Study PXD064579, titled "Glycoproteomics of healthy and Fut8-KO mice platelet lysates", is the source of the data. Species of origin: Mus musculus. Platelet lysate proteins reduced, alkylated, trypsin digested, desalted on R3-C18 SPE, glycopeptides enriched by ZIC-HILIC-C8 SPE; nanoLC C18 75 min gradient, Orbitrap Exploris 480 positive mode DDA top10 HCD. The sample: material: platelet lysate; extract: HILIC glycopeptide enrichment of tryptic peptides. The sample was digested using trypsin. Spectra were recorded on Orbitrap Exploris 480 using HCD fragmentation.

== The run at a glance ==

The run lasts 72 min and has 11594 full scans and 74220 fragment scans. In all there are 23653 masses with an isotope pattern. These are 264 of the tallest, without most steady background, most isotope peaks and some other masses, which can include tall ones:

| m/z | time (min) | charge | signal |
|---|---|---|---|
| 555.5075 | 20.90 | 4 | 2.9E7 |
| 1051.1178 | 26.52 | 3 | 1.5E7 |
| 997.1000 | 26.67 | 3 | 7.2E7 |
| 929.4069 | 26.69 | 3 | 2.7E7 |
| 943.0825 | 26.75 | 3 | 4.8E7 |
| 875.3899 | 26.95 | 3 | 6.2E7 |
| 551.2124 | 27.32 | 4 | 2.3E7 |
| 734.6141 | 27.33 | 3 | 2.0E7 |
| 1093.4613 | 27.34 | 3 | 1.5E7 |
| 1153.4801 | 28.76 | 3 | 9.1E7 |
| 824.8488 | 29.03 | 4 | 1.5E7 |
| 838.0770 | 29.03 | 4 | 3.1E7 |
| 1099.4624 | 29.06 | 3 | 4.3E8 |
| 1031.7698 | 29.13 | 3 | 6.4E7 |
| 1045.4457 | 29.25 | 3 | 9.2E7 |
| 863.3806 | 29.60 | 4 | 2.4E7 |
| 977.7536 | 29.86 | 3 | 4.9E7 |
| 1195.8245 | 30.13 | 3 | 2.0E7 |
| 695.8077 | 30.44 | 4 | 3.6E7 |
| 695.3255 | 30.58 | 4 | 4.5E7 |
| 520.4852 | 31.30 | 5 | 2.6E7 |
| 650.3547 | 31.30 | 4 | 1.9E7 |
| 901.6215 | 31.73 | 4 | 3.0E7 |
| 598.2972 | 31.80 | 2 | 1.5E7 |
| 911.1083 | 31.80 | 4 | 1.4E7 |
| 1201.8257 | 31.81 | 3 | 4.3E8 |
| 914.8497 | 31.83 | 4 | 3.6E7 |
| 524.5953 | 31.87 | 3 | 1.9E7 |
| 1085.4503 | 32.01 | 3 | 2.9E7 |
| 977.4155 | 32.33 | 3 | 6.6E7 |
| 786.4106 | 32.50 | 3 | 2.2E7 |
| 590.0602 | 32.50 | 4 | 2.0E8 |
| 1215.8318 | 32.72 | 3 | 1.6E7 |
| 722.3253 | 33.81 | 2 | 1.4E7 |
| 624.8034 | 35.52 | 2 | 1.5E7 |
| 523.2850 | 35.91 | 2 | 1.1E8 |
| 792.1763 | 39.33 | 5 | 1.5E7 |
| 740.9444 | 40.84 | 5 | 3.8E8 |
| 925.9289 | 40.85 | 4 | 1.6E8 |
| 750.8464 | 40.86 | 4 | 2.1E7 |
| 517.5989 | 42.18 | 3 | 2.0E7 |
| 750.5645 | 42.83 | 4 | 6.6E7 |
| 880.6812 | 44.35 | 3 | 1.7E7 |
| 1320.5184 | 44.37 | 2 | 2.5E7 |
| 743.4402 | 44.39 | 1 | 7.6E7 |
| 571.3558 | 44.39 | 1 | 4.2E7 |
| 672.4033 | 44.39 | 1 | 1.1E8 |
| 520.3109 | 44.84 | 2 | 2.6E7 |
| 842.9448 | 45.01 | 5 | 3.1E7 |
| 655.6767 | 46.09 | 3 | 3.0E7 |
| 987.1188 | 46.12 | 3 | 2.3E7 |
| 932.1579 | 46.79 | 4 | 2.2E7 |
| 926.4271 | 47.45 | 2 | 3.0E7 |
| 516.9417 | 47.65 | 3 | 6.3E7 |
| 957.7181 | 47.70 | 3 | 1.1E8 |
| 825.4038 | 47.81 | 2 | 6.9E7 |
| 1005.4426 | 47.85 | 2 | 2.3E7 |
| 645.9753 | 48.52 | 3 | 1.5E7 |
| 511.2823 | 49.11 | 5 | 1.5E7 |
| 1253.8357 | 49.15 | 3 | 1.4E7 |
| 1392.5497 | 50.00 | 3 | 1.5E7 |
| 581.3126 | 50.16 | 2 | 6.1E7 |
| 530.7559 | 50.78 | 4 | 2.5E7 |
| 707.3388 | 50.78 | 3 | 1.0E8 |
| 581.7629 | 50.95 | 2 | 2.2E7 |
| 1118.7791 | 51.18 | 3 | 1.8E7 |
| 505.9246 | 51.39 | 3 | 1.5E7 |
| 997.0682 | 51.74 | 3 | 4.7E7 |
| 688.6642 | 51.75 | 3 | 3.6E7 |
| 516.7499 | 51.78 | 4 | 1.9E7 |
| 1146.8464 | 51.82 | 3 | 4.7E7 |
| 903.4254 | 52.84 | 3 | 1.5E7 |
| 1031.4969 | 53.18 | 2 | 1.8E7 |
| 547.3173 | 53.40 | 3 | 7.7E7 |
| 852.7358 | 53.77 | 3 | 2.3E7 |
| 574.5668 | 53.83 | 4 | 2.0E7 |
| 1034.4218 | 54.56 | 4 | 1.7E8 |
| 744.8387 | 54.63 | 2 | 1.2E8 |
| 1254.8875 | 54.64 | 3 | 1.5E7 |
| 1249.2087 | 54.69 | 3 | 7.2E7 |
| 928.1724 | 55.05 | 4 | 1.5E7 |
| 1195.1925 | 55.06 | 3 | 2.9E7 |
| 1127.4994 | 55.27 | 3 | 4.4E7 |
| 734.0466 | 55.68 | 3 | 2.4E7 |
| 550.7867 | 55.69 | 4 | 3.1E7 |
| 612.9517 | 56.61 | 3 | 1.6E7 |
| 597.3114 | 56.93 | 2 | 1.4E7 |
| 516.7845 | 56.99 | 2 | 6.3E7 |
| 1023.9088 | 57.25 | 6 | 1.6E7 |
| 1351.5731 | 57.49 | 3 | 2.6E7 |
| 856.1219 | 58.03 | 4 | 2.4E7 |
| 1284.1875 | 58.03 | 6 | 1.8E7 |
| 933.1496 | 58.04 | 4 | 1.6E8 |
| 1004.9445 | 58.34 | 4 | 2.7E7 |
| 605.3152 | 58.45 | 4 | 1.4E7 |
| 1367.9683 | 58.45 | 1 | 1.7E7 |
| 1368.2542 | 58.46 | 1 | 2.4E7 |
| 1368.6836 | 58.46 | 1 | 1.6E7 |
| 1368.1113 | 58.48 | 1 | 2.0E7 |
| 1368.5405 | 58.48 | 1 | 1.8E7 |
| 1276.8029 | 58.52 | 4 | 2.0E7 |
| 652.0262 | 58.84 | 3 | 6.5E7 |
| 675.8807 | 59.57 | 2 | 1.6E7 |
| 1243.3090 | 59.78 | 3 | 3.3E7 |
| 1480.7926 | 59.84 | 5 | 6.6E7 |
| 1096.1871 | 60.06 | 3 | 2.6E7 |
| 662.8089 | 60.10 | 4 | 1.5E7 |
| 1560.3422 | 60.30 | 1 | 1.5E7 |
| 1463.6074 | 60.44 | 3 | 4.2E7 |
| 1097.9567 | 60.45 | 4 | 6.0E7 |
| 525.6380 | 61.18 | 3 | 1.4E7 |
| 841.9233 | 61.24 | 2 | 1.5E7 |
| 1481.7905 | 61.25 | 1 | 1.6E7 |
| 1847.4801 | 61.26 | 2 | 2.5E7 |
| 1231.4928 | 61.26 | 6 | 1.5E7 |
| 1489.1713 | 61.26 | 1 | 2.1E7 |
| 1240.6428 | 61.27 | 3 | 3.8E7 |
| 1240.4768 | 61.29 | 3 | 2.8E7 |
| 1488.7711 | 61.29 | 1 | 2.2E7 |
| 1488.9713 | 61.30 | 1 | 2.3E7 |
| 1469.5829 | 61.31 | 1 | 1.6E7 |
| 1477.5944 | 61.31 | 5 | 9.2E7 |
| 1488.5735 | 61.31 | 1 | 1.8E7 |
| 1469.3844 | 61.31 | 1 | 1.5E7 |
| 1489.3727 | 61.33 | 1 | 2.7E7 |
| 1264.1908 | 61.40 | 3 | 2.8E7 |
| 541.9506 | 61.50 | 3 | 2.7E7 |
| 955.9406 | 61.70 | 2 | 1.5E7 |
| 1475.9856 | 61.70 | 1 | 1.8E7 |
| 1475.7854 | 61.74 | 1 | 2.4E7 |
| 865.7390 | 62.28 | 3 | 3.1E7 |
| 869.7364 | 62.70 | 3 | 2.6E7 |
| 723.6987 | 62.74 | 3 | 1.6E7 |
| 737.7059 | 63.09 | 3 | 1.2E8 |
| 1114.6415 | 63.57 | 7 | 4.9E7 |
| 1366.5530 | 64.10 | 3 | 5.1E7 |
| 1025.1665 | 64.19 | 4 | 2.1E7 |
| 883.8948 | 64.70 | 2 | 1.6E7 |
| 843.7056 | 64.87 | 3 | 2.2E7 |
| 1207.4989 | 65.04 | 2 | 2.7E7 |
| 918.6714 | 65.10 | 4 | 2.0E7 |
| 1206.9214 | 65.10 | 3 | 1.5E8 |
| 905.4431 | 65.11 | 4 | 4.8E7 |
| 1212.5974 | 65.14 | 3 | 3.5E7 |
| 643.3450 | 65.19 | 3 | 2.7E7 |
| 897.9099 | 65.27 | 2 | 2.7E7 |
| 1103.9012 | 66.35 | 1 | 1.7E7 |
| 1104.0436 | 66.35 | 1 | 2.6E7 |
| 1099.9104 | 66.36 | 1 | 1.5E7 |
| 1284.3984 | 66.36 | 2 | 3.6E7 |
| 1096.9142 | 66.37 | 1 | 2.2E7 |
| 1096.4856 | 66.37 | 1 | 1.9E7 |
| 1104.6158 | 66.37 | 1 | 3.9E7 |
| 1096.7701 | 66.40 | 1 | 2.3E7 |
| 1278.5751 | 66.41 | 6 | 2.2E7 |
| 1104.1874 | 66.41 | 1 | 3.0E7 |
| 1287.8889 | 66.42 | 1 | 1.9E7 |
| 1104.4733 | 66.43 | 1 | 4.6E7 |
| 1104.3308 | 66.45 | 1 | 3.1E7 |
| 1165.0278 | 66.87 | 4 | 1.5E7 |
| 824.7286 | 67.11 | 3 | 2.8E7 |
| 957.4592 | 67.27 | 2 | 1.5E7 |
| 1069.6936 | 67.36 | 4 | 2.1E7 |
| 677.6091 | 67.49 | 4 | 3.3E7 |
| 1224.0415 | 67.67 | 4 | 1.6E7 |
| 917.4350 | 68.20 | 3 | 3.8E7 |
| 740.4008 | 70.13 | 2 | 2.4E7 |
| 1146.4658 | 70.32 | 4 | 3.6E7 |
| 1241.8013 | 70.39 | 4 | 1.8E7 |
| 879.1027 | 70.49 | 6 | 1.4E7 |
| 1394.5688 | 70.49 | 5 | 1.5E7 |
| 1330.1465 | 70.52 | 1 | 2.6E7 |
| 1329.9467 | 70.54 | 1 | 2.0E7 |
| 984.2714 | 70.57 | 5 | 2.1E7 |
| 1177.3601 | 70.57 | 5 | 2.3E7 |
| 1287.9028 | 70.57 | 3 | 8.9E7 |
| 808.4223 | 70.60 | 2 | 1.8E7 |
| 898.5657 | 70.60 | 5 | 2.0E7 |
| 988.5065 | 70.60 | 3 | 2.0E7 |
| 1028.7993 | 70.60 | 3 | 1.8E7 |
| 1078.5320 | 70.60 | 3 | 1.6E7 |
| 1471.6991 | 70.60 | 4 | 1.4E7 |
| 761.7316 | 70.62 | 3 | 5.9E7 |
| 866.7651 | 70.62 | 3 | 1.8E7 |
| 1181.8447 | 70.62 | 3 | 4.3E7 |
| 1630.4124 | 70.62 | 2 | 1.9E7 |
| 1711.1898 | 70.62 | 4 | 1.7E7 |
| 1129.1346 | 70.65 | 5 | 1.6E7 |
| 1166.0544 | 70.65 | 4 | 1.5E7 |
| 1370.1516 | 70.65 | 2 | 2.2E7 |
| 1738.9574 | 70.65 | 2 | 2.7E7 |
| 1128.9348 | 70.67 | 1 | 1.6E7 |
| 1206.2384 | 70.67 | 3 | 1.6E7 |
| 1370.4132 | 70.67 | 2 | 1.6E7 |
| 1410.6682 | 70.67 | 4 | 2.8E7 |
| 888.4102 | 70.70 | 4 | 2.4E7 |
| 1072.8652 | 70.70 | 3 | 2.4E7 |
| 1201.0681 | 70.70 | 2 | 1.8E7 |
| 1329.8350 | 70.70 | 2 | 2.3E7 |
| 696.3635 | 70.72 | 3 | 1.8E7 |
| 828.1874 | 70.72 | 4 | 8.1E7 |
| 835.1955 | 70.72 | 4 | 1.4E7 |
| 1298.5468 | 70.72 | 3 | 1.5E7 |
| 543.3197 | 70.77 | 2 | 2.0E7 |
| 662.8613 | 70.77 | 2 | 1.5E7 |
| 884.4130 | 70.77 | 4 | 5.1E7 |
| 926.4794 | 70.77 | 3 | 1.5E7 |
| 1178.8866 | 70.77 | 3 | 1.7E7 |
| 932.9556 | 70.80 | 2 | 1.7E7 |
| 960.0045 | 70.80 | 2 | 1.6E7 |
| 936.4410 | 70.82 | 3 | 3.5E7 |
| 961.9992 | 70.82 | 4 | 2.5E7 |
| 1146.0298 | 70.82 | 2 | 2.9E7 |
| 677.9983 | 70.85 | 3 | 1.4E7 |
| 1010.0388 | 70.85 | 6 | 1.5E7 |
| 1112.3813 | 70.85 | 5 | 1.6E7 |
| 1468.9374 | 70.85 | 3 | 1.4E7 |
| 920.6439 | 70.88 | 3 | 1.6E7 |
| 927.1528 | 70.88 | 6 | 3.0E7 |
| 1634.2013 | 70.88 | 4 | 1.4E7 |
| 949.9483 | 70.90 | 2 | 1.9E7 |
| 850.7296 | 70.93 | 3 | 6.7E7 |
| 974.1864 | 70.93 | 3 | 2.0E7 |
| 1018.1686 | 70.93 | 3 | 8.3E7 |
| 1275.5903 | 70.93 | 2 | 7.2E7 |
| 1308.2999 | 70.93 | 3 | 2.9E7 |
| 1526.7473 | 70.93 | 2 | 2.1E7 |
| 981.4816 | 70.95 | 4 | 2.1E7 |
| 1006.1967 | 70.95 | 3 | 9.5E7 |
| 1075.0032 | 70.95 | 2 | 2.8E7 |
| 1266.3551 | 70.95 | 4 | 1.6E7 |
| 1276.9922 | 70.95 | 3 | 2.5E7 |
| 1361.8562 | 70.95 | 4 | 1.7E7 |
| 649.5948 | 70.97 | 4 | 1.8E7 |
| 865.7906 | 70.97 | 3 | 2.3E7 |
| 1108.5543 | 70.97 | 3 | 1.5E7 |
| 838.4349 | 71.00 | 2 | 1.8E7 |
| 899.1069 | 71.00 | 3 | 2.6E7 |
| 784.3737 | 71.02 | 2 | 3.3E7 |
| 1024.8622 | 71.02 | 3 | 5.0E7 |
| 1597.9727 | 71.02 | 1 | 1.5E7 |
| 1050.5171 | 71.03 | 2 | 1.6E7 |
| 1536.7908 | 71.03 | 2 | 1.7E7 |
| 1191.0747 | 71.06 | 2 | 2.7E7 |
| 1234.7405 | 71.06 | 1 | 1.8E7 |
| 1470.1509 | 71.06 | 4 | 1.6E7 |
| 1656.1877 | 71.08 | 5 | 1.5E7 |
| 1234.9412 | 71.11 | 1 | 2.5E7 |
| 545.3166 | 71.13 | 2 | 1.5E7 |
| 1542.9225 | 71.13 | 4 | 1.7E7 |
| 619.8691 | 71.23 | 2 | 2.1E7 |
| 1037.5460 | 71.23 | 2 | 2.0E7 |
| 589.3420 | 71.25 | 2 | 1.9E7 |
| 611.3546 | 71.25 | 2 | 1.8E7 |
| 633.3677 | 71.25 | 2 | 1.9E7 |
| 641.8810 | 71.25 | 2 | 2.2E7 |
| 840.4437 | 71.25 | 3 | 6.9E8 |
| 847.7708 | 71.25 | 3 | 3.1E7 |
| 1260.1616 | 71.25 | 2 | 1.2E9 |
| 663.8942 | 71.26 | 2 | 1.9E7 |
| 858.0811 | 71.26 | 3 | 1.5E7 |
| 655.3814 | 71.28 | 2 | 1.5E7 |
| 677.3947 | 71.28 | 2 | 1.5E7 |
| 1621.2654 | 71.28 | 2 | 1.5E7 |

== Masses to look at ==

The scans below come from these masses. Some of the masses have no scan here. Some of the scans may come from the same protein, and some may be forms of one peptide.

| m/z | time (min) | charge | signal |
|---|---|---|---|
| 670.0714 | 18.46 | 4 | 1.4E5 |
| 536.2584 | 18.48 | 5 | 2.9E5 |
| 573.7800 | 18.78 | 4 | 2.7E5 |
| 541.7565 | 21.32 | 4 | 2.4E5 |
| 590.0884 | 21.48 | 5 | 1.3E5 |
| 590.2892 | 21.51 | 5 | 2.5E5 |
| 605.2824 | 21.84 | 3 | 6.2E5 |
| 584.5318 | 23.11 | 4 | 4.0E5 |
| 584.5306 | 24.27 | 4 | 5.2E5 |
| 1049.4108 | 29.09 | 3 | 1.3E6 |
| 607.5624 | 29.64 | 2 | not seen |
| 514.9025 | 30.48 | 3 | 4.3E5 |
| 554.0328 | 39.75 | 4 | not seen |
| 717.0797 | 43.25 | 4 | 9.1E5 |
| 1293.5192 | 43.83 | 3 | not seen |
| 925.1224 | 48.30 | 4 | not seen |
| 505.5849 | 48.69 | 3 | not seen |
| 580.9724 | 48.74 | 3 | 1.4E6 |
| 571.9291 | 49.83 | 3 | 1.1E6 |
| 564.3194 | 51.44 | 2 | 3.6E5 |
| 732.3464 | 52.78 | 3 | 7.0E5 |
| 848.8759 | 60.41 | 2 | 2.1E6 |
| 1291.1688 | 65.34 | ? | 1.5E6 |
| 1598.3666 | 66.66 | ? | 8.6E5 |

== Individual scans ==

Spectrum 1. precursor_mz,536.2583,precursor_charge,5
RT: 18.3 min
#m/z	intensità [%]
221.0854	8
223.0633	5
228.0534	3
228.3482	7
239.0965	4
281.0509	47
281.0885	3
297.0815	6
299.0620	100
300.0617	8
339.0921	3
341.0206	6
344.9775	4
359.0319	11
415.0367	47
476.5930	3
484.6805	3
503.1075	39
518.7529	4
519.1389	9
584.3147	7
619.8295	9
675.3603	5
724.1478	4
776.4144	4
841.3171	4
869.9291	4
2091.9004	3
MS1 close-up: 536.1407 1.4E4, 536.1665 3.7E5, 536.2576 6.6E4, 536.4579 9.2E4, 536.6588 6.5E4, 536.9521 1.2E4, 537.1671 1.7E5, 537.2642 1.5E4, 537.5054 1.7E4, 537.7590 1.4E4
Suggested sequence: HEEGSETAVEGGQQASGEHQTRPKK
Estimated confidence: toss-up, 60%
Runners-up: -
Fragment assignments: {"y10++": 584.31, "y11++": 619.83, "y12-NH3++": 675.36, "y14++": 776.41, "b8": 841.32}

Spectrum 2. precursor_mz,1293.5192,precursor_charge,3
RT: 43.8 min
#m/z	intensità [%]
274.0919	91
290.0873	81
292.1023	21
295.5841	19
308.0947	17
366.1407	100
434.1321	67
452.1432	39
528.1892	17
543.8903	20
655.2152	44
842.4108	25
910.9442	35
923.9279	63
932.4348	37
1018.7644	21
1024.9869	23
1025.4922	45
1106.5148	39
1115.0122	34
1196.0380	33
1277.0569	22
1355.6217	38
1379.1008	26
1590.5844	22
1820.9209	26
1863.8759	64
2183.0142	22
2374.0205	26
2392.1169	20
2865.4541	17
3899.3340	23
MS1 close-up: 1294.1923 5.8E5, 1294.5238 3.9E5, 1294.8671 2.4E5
Suggested sequence: no peptide assigned

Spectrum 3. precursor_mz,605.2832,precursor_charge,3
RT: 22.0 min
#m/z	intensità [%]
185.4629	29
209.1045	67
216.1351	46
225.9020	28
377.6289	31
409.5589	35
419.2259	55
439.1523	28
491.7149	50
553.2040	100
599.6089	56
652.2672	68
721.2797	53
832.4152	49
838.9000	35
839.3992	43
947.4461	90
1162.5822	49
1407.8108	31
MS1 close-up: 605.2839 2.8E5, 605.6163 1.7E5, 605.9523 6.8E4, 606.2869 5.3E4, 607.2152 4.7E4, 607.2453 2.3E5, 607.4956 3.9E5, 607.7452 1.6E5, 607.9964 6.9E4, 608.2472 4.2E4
Suggested sequence: HADDNVSKDGQEVTGNK
Estimated confidence: near certain, 99%
Runners-up: -
Fragment assignments: {"b2": 209.10, "internal SK": 216.14, "y4": 419.23, "b4": 439.15, "b9++": 491.71, "b5": 553.20, "prec-NH3+++": 599.61, "b6": 652.27, "b7-H2O": 721.28, "y8": 832.42, "y16++": 838.90, "y16++ 13C": 839.40, "y9": 947.45, "y11": 1162.58}

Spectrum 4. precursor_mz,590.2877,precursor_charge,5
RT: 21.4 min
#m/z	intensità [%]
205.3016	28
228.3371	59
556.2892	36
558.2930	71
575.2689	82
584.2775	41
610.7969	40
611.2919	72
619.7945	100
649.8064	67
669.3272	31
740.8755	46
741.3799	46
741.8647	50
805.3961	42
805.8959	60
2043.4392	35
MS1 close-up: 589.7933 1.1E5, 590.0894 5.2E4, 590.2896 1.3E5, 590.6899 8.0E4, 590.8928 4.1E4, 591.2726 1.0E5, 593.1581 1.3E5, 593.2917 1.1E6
Suggested sequence: LQRHEEGSETAVEGGQQASGEHQTRPK as its M+1 isotope
Estimated confidence: toss-up, 60%
Runners-up: -
Fragment assignments: {"b10-H2O++": 575.27, "b10++": 584.28, "b11-H2O++": 610.80, "b11-NH3++": 611.29, "b11++": 619.79, "b12++": 669.33, "y14++": 740.88, "y14++ 13C": 741.38, "y15++": 805.40, "y15++ 13C": 805.90}

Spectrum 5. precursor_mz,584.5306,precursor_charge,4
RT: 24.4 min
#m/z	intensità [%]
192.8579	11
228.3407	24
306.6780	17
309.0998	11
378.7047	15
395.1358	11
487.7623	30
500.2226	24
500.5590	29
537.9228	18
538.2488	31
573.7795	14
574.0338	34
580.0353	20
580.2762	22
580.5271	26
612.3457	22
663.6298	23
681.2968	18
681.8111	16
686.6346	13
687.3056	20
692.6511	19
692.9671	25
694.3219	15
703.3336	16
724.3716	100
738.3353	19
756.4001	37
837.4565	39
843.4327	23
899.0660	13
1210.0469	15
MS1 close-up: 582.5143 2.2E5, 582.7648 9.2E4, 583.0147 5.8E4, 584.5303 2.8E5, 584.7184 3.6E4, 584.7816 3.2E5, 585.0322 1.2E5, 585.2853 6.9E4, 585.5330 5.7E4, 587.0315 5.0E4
Suggested sequence: (carb)-KRPPSDIHDGDGSSSSGHQSLK
Estimated confidence: long shot, 30%
Runners-up: K(carb)RPPSDIHDGDGSSSSGHQSLK - long shot, 10%
Fragment assignments (first sequence): {"y5++": 306.68, "y7++": 378.70, "b8++": 487.76, "y15+++": 500.22, "y15+++ 13C": 500.56, "y16+++": 537.92, "b10++": 573.78, "prec-H2O++++": 580.04, "prec-NH3++++": 580.28, "prec-NH3++++ 13C": 580.53, "y5": 612.35, "b19+++": 663.63, "y14++": 681.30, "b20+++": 692.65, "b13-H2O++": 694.32, "b13++": 703.33, "b6": 724.37, "b14-NH3++": 738.34, "y7": 756.40, "b7": 837.46, "y8": 843.43}

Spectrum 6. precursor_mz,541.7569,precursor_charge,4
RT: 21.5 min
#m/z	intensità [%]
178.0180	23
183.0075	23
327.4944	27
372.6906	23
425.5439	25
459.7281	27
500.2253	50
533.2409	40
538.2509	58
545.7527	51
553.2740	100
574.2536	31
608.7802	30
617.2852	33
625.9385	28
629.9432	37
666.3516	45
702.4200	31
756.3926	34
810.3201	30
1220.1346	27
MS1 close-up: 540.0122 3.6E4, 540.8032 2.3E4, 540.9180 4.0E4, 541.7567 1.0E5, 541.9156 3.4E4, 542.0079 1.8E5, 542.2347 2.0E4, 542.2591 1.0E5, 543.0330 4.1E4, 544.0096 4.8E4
Suggested sequence: RPPSDIHDGDGSSSSGHQSLK
Estimated confidence: very likely, 90%
Runners-up: -
Fragment assignments: {"b8++": 459.73, "y15+++": 500.23, "b10++": 545.75, "b5": 553.27, "b11++": 574.25, "b12-H2O++": 608.78, "b6": 666.35, "y7": 756.39}

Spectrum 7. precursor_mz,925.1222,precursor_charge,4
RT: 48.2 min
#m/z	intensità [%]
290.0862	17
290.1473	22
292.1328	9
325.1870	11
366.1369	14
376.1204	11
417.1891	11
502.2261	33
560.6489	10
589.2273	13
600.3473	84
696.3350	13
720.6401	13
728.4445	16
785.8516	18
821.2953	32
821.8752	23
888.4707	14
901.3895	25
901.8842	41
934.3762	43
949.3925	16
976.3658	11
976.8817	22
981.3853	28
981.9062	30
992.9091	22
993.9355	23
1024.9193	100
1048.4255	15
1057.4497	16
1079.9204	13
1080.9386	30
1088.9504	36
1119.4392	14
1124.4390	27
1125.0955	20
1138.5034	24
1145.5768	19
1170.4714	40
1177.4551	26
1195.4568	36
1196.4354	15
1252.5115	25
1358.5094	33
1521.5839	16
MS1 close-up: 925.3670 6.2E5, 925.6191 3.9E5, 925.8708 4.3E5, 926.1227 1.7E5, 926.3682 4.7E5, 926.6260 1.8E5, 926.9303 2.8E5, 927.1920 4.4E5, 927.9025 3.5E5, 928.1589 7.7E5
Suggested sequence: KC(cam)QC(cam)DELC(cam)TYYQSC(cam)C(cam)ADYM(ox)EQC(cam)KPQVTR
Estimated confidence: near certain, 99%
Runners-up: -
Fragment assignments: {"internal PQV": 325.19, "b3": 417.19, "b9-H2O++": 589.23, "y5": 600.35, "y6": 728.44, "y12++": 785.85, "b6": 821.30, "y7": 888.47, "y14++": 901.39, "y14++ 13C": 901.88, "b7": 934.38, "y16++": 1024.92, "y17++": 1088.95, "y9": 1145.58, "y18++": 1170.47, "b9-H2O": 1177.46, "b9": 1195.46, "b10": 1358.51, "b11": 1521.58}

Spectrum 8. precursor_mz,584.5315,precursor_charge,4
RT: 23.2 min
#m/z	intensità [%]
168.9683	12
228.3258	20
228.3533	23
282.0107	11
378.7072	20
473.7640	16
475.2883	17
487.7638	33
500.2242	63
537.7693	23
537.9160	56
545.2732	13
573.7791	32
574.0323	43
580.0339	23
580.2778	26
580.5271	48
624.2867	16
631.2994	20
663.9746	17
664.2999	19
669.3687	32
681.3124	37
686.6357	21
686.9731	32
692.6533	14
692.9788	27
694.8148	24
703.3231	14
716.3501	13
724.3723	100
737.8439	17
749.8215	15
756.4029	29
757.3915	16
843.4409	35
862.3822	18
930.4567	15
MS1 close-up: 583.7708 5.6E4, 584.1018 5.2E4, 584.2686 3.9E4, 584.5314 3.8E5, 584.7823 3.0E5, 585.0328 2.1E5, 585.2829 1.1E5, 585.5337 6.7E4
Against scan 6, this peptide measures about 171.10 Da heavier. Recurring here: that scan's y7 and y15+++. Moved by the same mass, divided by the ion's charge: that scan's b5 to 724.37 (b6 here), b8++ to 545.27 (b9++ here), b10++ to 631.30 (b11++ here).
Suggested sequence: (carb)-KRPPSDIHDGDGSSSSGHQSLK
Estimated confidence: toss-up, 50%
Runners-up: K(carb)RPPSDIHDGDGSSSSGHQSLK - long shot, 35%
Fragment assignments (first sequence): {"y7++": 378.71, "y4": 475.29, "b8++": 487.76, "y15+++": 500.22, "y11++": 537.77, "y16+++": 537.92, "b9++": 545.27, "b10++": 573.78, "prec-H2O++++": 580.03, "prec-NH3++++": 580.28, "prec-NH3++++ 13C": 580.53, "b11++": 631.30, "y6": 669.37, "y14++": 681.31, "b20+++": 692.65, "b13-NH3++": 694.81, "b13++": 703.32, "b6": 724.37, "b14-H2O++": 737.84, "y15++": 749.82, "y7": 756.40, "y8": 843.44, "b17++": 862.38, "y9": 930.46}

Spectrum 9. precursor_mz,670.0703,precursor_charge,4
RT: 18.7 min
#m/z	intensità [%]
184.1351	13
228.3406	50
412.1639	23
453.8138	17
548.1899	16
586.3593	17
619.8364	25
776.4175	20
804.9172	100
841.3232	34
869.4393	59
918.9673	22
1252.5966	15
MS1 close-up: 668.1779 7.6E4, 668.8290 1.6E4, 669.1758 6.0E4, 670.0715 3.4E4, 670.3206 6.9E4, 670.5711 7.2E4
Suggested sequence: HEEGSETAVEGGQQASGEHQTRPKK
Estimated confidence: toss-up, 60%
Runners-up: -
Fragment assignments: {"b8-H2O++": 412.16, "y11++": 619.84, "y14++": 776.42, "y15++": 804.92, "b8": 841.32, "y16++": 869.44, "y17++": 918.97}

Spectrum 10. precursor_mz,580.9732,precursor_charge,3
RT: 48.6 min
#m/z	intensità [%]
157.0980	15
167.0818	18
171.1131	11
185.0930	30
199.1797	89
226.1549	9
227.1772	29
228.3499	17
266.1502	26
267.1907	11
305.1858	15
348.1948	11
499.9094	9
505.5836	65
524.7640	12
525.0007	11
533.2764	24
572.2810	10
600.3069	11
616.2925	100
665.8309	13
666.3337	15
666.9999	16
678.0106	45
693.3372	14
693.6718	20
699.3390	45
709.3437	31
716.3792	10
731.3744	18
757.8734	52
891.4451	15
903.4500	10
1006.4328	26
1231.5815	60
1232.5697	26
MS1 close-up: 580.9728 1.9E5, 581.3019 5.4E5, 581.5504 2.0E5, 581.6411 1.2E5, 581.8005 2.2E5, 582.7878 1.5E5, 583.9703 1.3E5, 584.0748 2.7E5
Suggested sequence: ILPSVPKDC(cam)PTPMGTK
Estimated confidence: near certain, 99%
Runners-up: -
Fragment assignments: {"internal PS-CO": 157.10, "internal PS-H2O": 167.08, "internal PS": 185.09, "a2": 199.18, "internal PK": 226.15, "b2": 227.18, "y3": 305.19, "y14+++": 505.58, "y5": 533.28, "y11++": 616.29, "y12++": 665.83, "y12++ 13C": 666.33, "y13++": 709.34, "y7": 731.37, "y14++": 757.87, "y9": 1006.43, "y11": 1231.58}

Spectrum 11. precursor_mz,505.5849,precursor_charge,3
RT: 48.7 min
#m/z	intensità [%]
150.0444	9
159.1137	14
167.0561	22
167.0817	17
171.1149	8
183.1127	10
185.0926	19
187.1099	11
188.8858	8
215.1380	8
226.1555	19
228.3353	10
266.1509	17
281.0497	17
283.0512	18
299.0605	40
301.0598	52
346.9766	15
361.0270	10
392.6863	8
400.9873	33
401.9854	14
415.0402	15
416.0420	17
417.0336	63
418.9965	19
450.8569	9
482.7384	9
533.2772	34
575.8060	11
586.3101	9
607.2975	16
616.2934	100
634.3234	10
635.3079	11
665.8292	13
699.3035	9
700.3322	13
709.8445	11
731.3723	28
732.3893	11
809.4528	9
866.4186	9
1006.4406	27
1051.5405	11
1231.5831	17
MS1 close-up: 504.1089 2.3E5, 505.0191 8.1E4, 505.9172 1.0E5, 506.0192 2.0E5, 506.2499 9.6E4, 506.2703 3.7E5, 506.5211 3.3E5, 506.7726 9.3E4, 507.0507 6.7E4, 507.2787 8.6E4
Relative to scan 10, this peptide measures about 226.16 Da lighter. The peaks in common include scan 10's y5, y7, y9, y11, y11++ and y12++.
Suggested sequence: PSVPKDC(cam)PTPMGTK
Estimated confidence: very likely, 90%
Runners-up: -
Fragment assignments: {"b2-H2O": 167.08, "b2": 185.09, "b3-H2O": 266.15, "b7++": 392.69, "b9-H2O++": 482.74, "y5": 533.28, "y11++": 616.29, "y6": 634.32, "y12++": 665.83, "y13-H2O++": 700.33, "y7": 731.37, "y9": 1006.44, "y11": 1231.58}

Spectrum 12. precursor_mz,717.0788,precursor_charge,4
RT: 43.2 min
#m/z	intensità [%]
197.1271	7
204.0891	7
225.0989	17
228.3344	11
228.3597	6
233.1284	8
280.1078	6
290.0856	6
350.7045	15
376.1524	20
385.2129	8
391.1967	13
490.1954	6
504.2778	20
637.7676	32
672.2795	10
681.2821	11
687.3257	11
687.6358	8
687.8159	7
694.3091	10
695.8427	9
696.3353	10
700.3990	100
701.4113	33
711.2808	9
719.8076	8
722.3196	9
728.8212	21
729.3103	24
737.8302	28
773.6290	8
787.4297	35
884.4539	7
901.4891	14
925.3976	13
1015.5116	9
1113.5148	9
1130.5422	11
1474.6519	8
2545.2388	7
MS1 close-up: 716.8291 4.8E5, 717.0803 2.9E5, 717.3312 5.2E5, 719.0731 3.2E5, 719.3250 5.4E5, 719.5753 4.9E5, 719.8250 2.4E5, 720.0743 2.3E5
Suggested sequence: HSSTDSNKASSGDISPYDNNSPVLSER as its M+1 isotope
Estimated confidence: very likely, 90%
Runners-up: -
Fragment assignments: {"internal PV": 197.13, "b2": 225.10, "y6++": 350.70, "internal PYD": 376.15, "y7-H2O++": 385.21, "y3": 391.20, "internal PYDN": 490.20, "y4": 504.28, "b13++": 637.77, "y12-NH3++": 687.33, "b14++": 694.31, "y12++": 695.84, "y6": 700.40, "b7-H2O": 711.28, "b21+++": 722.32, "b15-H2O++": 728.82, "b15-NH3++": 729.31, "b15++": 737.83, "y7": 787.43, "y8-NH3": 884.45, "y8": 901.49, "b18++": 925.40, "y9": 1015.51, "y10-NH3": 1113.51, "y10": 1130.54, "b15": 1474.65}

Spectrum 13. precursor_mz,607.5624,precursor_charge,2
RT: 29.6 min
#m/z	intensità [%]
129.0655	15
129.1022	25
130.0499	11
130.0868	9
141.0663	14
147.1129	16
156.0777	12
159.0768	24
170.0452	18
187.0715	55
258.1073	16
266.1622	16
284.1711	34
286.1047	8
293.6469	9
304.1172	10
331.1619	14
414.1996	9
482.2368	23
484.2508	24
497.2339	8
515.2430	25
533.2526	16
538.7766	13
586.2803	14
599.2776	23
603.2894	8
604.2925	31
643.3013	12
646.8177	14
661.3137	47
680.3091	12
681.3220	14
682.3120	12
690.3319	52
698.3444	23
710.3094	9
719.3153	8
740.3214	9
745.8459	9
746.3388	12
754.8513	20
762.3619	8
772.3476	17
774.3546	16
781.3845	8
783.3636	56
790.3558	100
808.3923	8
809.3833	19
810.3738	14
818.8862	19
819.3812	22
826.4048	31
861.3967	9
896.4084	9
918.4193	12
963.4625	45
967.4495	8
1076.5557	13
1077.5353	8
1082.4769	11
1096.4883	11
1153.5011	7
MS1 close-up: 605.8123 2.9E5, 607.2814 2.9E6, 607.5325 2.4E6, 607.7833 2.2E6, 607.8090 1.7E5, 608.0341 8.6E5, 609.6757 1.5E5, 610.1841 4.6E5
Suggested sequence: not identified
Part of the spectrum fits: KSDTTAGEAGESSELHQVDAEHK (4+, m/z 607.28): y1 147.11, y2 284.17, b3 331.16, y4 484.25, b5 533.25, y5 599.28, b6 604.29, b7 661.31, y6 698.34, b8 790.36, y7 826.40, b9 861.40, b10 918.42, y8 963.46, y9 1076.56

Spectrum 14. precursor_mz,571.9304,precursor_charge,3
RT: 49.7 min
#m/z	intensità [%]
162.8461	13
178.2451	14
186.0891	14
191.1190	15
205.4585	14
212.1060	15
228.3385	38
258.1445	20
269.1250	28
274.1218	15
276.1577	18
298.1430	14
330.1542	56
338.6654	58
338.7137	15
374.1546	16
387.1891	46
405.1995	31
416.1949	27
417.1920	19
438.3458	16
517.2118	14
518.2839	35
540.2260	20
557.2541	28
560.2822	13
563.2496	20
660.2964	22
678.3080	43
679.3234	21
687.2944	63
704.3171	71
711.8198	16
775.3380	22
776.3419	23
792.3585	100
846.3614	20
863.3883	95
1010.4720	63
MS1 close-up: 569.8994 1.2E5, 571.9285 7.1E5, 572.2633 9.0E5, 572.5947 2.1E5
Suggested sequence: C(cam)KPNGFFANC(cam)IEEK
Estimated confidence: near certain, 99%
Runners-up: -
Fragment assignments: {"internal AN": 186.09, "y2-H2O": 258.14, "internal PNG": 269.13, "internal C(cam)I": 274.12, "y2": 276.16, "y3-H2O": 387.19, "y3": 405.20, "internal PNGF": 416.19, "b7-H2O++": 417.19, "internal NC(cam)IE": 517.21, "y4": 518.28, "b5-NH3": 540.23, "b5": 557.25, "y5-H2O": 660.30, "y5": 678.31, "b6-NH3": 687.29, "b6": 704.32, "y6-NH3": 775.34, "y6": 792.36, "y7-NH3": 846.36, "y7": 863.39, "y8": 1010.47}

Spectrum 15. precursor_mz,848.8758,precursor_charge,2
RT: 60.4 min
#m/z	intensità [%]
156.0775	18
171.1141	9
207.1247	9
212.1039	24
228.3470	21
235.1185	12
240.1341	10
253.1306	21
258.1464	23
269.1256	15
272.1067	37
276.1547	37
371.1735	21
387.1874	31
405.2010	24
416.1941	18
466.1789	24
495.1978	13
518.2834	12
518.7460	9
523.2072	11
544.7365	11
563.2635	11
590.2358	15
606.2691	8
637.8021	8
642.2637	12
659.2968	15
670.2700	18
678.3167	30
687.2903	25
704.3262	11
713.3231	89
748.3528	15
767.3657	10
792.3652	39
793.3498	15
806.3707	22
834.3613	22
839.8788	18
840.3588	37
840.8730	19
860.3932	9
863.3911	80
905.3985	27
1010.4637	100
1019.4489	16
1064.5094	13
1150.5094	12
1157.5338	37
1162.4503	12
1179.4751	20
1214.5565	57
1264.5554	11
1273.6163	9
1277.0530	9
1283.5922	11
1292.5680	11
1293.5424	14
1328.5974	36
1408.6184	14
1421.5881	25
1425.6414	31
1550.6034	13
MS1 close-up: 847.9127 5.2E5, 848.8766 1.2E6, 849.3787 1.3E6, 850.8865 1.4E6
Compared with scan 14, this peptide measures about 17.03 Da lighter. The peaks in common include that scan's y2, y3, y4, y5, y6, y7 and y8. Moved by the same mass: scan 14's b6 to 687.29.
Suggested sequence: C(pyrocam)KPNGFFANC(cam)IEEK
Estimated confidence: likely, 75%
Runners-up: -
Fragment assignments: {"internal PN": 212.10, "y2-H2O": 258.15, "internal PNG": 269.13, "b2": 272.11, "y2": 276.15, "y3-H2O": 387.19, "y3": 405.20, "internal PNGF": 416.19, "b4-NH3": 466.18, "y4": 518.28, "b5-NH3": 523.21, "internal PNGFF": 563.26, "b10++": 590.24, "a6": 659.30, "b6-NH3": 670.27, "y5": 678.32, "b6": 687.29, "y12-H2O++": 704.33, "y12++": 713.32, "y6": 792.37, "a7": 806.37, "b7": 834.36, "prec-H2O++": 839.88, "prec-NH3++": 840.36, "y7": 863.39, "b8": 905.40, "y8": 1010.46, "b9": 1019.45, "y9": 1157.53, "b10-NH3": 1162.45, "b10": 1179.48, "y10": 1214.56, "a11": 1264.56, "b11": 1292.57, "y11": 1328.60, "y12-NH3": 1408.62, "b12": 1421.59, "y12": 1425.64}

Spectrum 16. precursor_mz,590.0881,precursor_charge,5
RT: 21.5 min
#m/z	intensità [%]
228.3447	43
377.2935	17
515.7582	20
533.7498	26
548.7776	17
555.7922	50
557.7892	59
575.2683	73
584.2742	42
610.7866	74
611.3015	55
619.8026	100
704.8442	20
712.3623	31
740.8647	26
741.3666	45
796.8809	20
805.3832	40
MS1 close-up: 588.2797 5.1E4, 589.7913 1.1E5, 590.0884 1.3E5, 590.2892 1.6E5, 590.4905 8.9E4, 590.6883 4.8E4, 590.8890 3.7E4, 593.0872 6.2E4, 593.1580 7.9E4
Suggested sequence: LQRHEEGSETAVEGGQQASGEHQTRPK
Estimated confidence: very likely, 90%
Runners-up: -
Fragment assignments: {"b9++": 533.75, "y10++": 555.79, "b10-H2O++": 575.27, "b10++": 584.27, "b11-H2O++": 610.79, "y11-NH3++": 611.30, "b11++": 619.80, "y13++": 712.36, "y14++": 740.86, "y14++ 13C": 741.37, "y15-NH3++": 796.88, "y15++": 805.38}

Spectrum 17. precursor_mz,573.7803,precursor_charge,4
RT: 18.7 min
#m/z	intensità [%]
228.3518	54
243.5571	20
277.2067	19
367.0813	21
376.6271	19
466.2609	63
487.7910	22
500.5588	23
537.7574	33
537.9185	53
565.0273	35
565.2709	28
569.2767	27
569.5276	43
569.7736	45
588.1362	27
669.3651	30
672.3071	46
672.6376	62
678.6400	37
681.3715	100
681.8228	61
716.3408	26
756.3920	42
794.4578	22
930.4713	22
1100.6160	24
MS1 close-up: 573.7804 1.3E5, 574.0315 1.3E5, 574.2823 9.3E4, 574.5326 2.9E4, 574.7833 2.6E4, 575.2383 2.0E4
Relative to scan 6, this peptide measures about 128.09 Da heavier. Shared peaks include scan 6's y7. Shifted by that mass: that scan's b5 to 681.37 (b6 here), b6 to 794.46 (b7 here).
Suggested sequence: KRPPSDIHDGDGSSSSGHQSLK
Estimated confidence: very likely, 90%
Runners-up: -
Fragment assignments: {"b8++": 466.26, "y11++": 537.76, "y16+++": 537.92, "prec-H2O++++": 569.28, "prec-NH3++++": 569.53, "prec-NH3++++ 13C": 569.77, "y6": 669.37, "y14-H2O++": 672.31, "b6": 681.37, "b13++": 681.82, "b14-H2O++": 716.34, "y7": 756.39, "b7": 794.46, "y9": 930.47}

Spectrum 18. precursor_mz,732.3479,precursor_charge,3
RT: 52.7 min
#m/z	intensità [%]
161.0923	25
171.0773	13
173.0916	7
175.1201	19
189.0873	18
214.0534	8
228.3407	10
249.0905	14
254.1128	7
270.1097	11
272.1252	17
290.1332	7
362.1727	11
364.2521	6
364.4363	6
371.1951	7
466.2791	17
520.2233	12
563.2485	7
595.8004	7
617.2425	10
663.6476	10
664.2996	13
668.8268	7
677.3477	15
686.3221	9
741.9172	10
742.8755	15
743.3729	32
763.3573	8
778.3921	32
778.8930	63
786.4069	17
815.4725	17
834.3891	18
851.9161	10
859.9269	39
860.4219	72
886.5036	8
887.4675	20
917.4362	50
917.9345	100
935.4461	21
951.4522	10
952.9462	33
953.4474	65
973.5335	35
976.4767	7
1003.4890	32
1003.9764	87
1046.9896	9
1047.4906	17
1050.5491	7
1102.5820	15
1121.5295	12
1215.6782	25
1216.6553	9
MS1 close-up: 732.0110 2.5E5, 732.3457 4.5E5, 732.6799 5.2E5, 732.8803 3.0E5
Suggested sequence: TSTADYAMFRVGPESDKYR as its M+1 isotope
Estimated confidence: very likely, 90%
Runners-up: -
Fragment assignments: {"a2": 161.09, "b2-H2O": 171.08, "y1": 175.12, "b2": 189.09, "b3-H2O": 272.13, "b3": 290.13, "y3": 466.28, "y11-NH3++": 668.83, "y11++": 677.35, "y12++": 742.88, "y12++ 13C": 743.37, "y13++": 778.39, "y13++ 13C": 778.89, "y14++": 859.93, "y14++ 13C": 860.42, "y15++": 917.44, "y15++ 13C": 917.93, "y8": 951.45, "y16++": 952.95, "y16++ 13C": 953.45, "y17++": 1003.49, "y18++": 1046.99, "y18++ 13C": 1047.49}
Looks chimeric with: TM(ox)LESAGGLIQTAR (2+, m/z 732.38): b2 249.09, b3 362.17, y8 815.47, y11 1102.58, y12 1215.68

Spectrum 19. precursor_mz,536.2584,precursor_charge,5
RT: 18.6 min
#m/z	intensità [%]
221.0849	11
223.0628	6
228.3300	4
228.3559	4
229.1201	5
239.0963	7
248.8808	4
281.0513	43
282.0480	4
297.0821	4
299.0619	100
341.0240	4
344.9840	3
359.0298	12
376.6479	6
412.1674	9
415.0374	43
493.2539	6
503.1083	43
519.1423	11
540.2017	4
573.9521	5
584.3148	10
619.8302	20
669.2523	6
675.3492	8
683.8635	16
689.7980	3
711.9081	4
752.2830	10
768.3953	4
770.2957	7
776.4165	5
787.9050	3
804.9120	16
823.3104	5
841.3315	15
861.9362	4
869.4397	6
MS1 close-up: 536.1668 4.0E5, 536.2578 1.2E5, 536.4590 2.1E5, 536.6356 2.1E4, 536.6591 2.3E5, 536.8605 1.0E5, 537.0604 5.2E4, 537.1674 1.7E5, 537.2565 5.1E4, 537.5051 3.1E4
Suggested sequence: HEEGSETAVEGGQQASGEHQTRPKK
Estimated confidence: very likely, 90%
Runners-up: -
Fragment assignments: {"b7-H2O++": 376.65, "b8-H2O++": 412.17, "b5": 540.20, "y10++": 584.31, "y11++": 619.83, "b6": 669.25, "y12-NH3++": 675.35, "y12++": 683.86, "b7-H2O": 752.28, "b7": 770.30, "y14++": 776.42, "y15++": 804.91, "b8-H2O": 823.31, "b8": 841.33, "y16++": 869.44}

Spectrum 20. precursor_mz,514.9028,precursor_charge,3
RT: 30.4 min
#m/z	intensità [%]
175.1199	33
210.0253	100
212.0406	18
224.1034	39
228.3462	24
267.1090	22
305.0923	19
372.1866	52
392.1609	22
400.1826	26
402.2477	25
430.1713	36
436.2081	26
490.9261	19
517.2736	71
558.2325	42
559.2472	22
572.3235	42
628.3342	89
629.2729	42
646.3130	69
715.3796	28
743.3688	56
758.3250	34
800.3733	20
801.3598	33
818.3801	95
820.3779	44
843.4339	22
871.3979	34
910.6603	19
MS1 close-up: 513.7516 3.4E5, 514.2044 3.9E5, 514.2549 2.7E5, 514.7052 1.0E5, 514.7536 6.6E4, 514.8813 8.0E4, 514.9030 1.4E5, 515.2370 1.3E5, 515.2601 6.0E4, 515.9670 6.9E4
Suggested sequence: HEYQANGPEDLNR
Estimated confidence: near certain, 99%
Runners-up: -
Fragment assignments: {"y1": 175.12, "b2": 267.11, "y6++": 372.19, "b7-NH3++": 392.16, "y3": 402.25, "b3": 430.17, "y4": 517.27, "b4": 558.23, "b5": 629.27, "y5": 646.31, "y6": 743.37}

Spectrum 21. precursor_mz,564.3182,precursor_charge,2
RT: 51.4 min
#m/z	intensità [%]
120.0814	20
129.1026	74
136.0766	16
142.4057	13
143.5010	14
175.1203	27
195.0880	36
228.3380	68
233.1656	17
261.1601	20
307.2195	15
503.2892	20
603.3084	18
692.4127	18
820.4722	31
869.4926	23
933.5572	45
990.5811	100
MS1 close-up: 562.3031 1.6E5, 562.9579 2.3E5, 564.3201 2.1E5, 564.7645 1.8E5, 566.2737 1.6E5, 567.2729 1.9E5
Suggested sequence: HGLQTVGIFR
Estimated confidence: near certain, 99%
Runners-up: -
Fragment assignments: {"immonium F": 120.08, "y1": 175.12, "b2": 195.09, "internal IF-CO": 233.17, "internal IF": 261.16, "y6": 692.41, "y7": 820.47, "y8": 933.56, "y9": 990.58}

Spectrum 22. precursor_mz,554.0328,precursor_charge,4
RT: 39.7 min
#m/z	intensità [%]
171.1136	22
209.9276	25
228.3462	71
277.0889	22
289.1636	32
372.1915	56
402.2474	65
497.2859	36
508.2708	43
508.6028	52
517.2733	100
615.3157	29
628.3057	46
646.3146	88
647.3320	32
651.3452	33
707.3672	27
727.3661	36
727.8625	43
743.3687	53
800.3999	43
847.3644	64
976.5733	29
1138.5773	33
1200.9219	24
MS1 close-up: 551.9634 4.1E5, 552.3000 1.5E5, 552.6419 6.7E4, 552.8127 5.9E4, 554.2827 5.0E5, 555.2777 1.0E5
Compared with scan 20, the neutral mass is about 670.42 Da heavier. Recurring here: scan 20's y3, y4, y5, y6 and y6++.
Suggested sequence: KFPGIKHEYQANGPEDLNR
Estimated confidence: very likely, 90%
Runners-up: -
Fragment assignments: {"internal GI": 171.11, "y2": 289.16, "y6++": 372.19, "y3": 402.25, "y4": 517.27, "y5-H2O": 628.31, "y5": 646.31, "b12++": 707.37, "b13-NH3++": 727.37, "b13-NH3++ 13C": 727.86, "y6": 743.37, "y7": 800.40}

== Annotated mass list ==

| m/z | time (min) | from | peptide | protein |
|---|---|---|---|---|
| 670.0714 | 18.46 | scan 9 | HEEGSETAVEGGQQASGEHQTRPKK (uncertain) | Arhgap6, if the peptide is right |
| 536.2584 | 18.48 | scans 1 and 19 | HEEGSETAVEGGQQASGEHQTRPKK | Arhgap6 |
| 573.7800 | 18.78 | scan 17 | KRPPSDIHDGDGSSSSGHQSLK | Rgs10 |
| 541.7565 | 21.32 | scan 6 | RPPSDIHDGDGSSSSGHQSLK | Rgs10 |
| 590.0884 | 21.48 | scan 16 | LQRHEEGSETAVEGGQQASGEHQTRPK | Arhgap6 |
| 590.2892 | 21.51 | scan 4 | LQRHEEGSETAVEGGQQASGEHQTRPK as its M+1 isotope (uncertain) | Arhgap6, if the peptide is right |
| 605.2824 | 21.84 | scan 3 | HADDNVSKDGQEVTGNK | Arhgap6 |
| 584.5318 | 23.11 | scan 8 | (carb)-KRPPSDIHDGDGSSSSGHQSLK (site uncertain) | Rgs10 |
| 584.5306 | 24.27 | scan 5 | (carb)-KRPPSDIHDGDGSSSSGHQSLK (only a guess) | Rgs10, if the peptide is right |
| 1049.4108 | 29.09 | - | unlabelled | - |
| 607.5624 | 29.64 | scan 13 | unlabelled | - |
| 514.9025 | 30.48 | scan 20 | HEYQANGPEDLNR | Dstn |
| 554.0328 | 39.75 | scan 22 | KFPGIKHEYQANGPEDLNR | Dstn |
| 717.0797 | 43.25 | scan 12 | HSSTDSNKASSGDISPYDNNSPVLSER as its M+1 isotope | Arhgap6 |
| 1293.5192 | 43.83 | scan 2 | unlabelled | - |
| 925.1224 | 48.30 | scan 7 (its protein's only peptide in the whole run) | KC(cam)QC(cam)DELC(cam)TYYQSC(cam)C(cam)ADYM(ox)EQC(cam)KPQVTR | Vtn (rests on one peptide) |
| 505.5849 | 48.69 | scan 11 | PSVPKDC(cam)PTPMGTK | Ptgs1 |
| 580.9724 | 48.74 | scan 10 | ILPSVPKDC(cam)PTPMGTK | Ptgs1 |
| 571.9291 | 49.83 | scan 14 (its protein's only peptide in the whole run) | C(cam)KPNGFFANC(cam)IEEK | Srgn (rests on one peptide) |
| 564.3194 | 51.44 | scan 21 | HGLQTVGIFR | Arhgap6 |
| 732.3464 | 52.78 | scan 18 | TSTADYAMFRVGPESDKYR as its M+1 isotope | Fgg |
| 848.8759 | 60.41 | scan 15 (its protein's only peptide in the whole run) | C(pyrocam)KPNGFFANC(cam)IEEK (uncertain) | Srgn, if the peptide is right (rests on one peptide) |
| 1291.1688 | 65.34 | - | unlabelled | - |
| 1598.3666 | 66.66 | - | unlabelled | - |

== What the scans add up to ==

- Scans 3, 12, 16, 19 and 21: 5 peptides of Rho GTPase-activating protein 6 (Arhgap6, O54834). These scans cover residues 426-435, 534-550, 655-681 and 911-938 of its 987 residues. Scans 1, 4 and 9 may belong here too.
- Scans 6, 8 and 17: 2 peptides of Regulator of G-protein signaling 10 (Rgs10, Q9CQE5). These scans cover residues 12-33 of its 181 residues. Scan 5 may belong here too.
- Scans 10 and 11: 2 peptides of Prostaglandin G/H synthase 1 (Ptgs1, P22437). These scans cover residues 153-168 of its 602 residues.
- Scans 20 and 22: 2 peptides of Destrin (Dstn, Q9R0P5). These scans cover residues 127-145 of its 165 residues.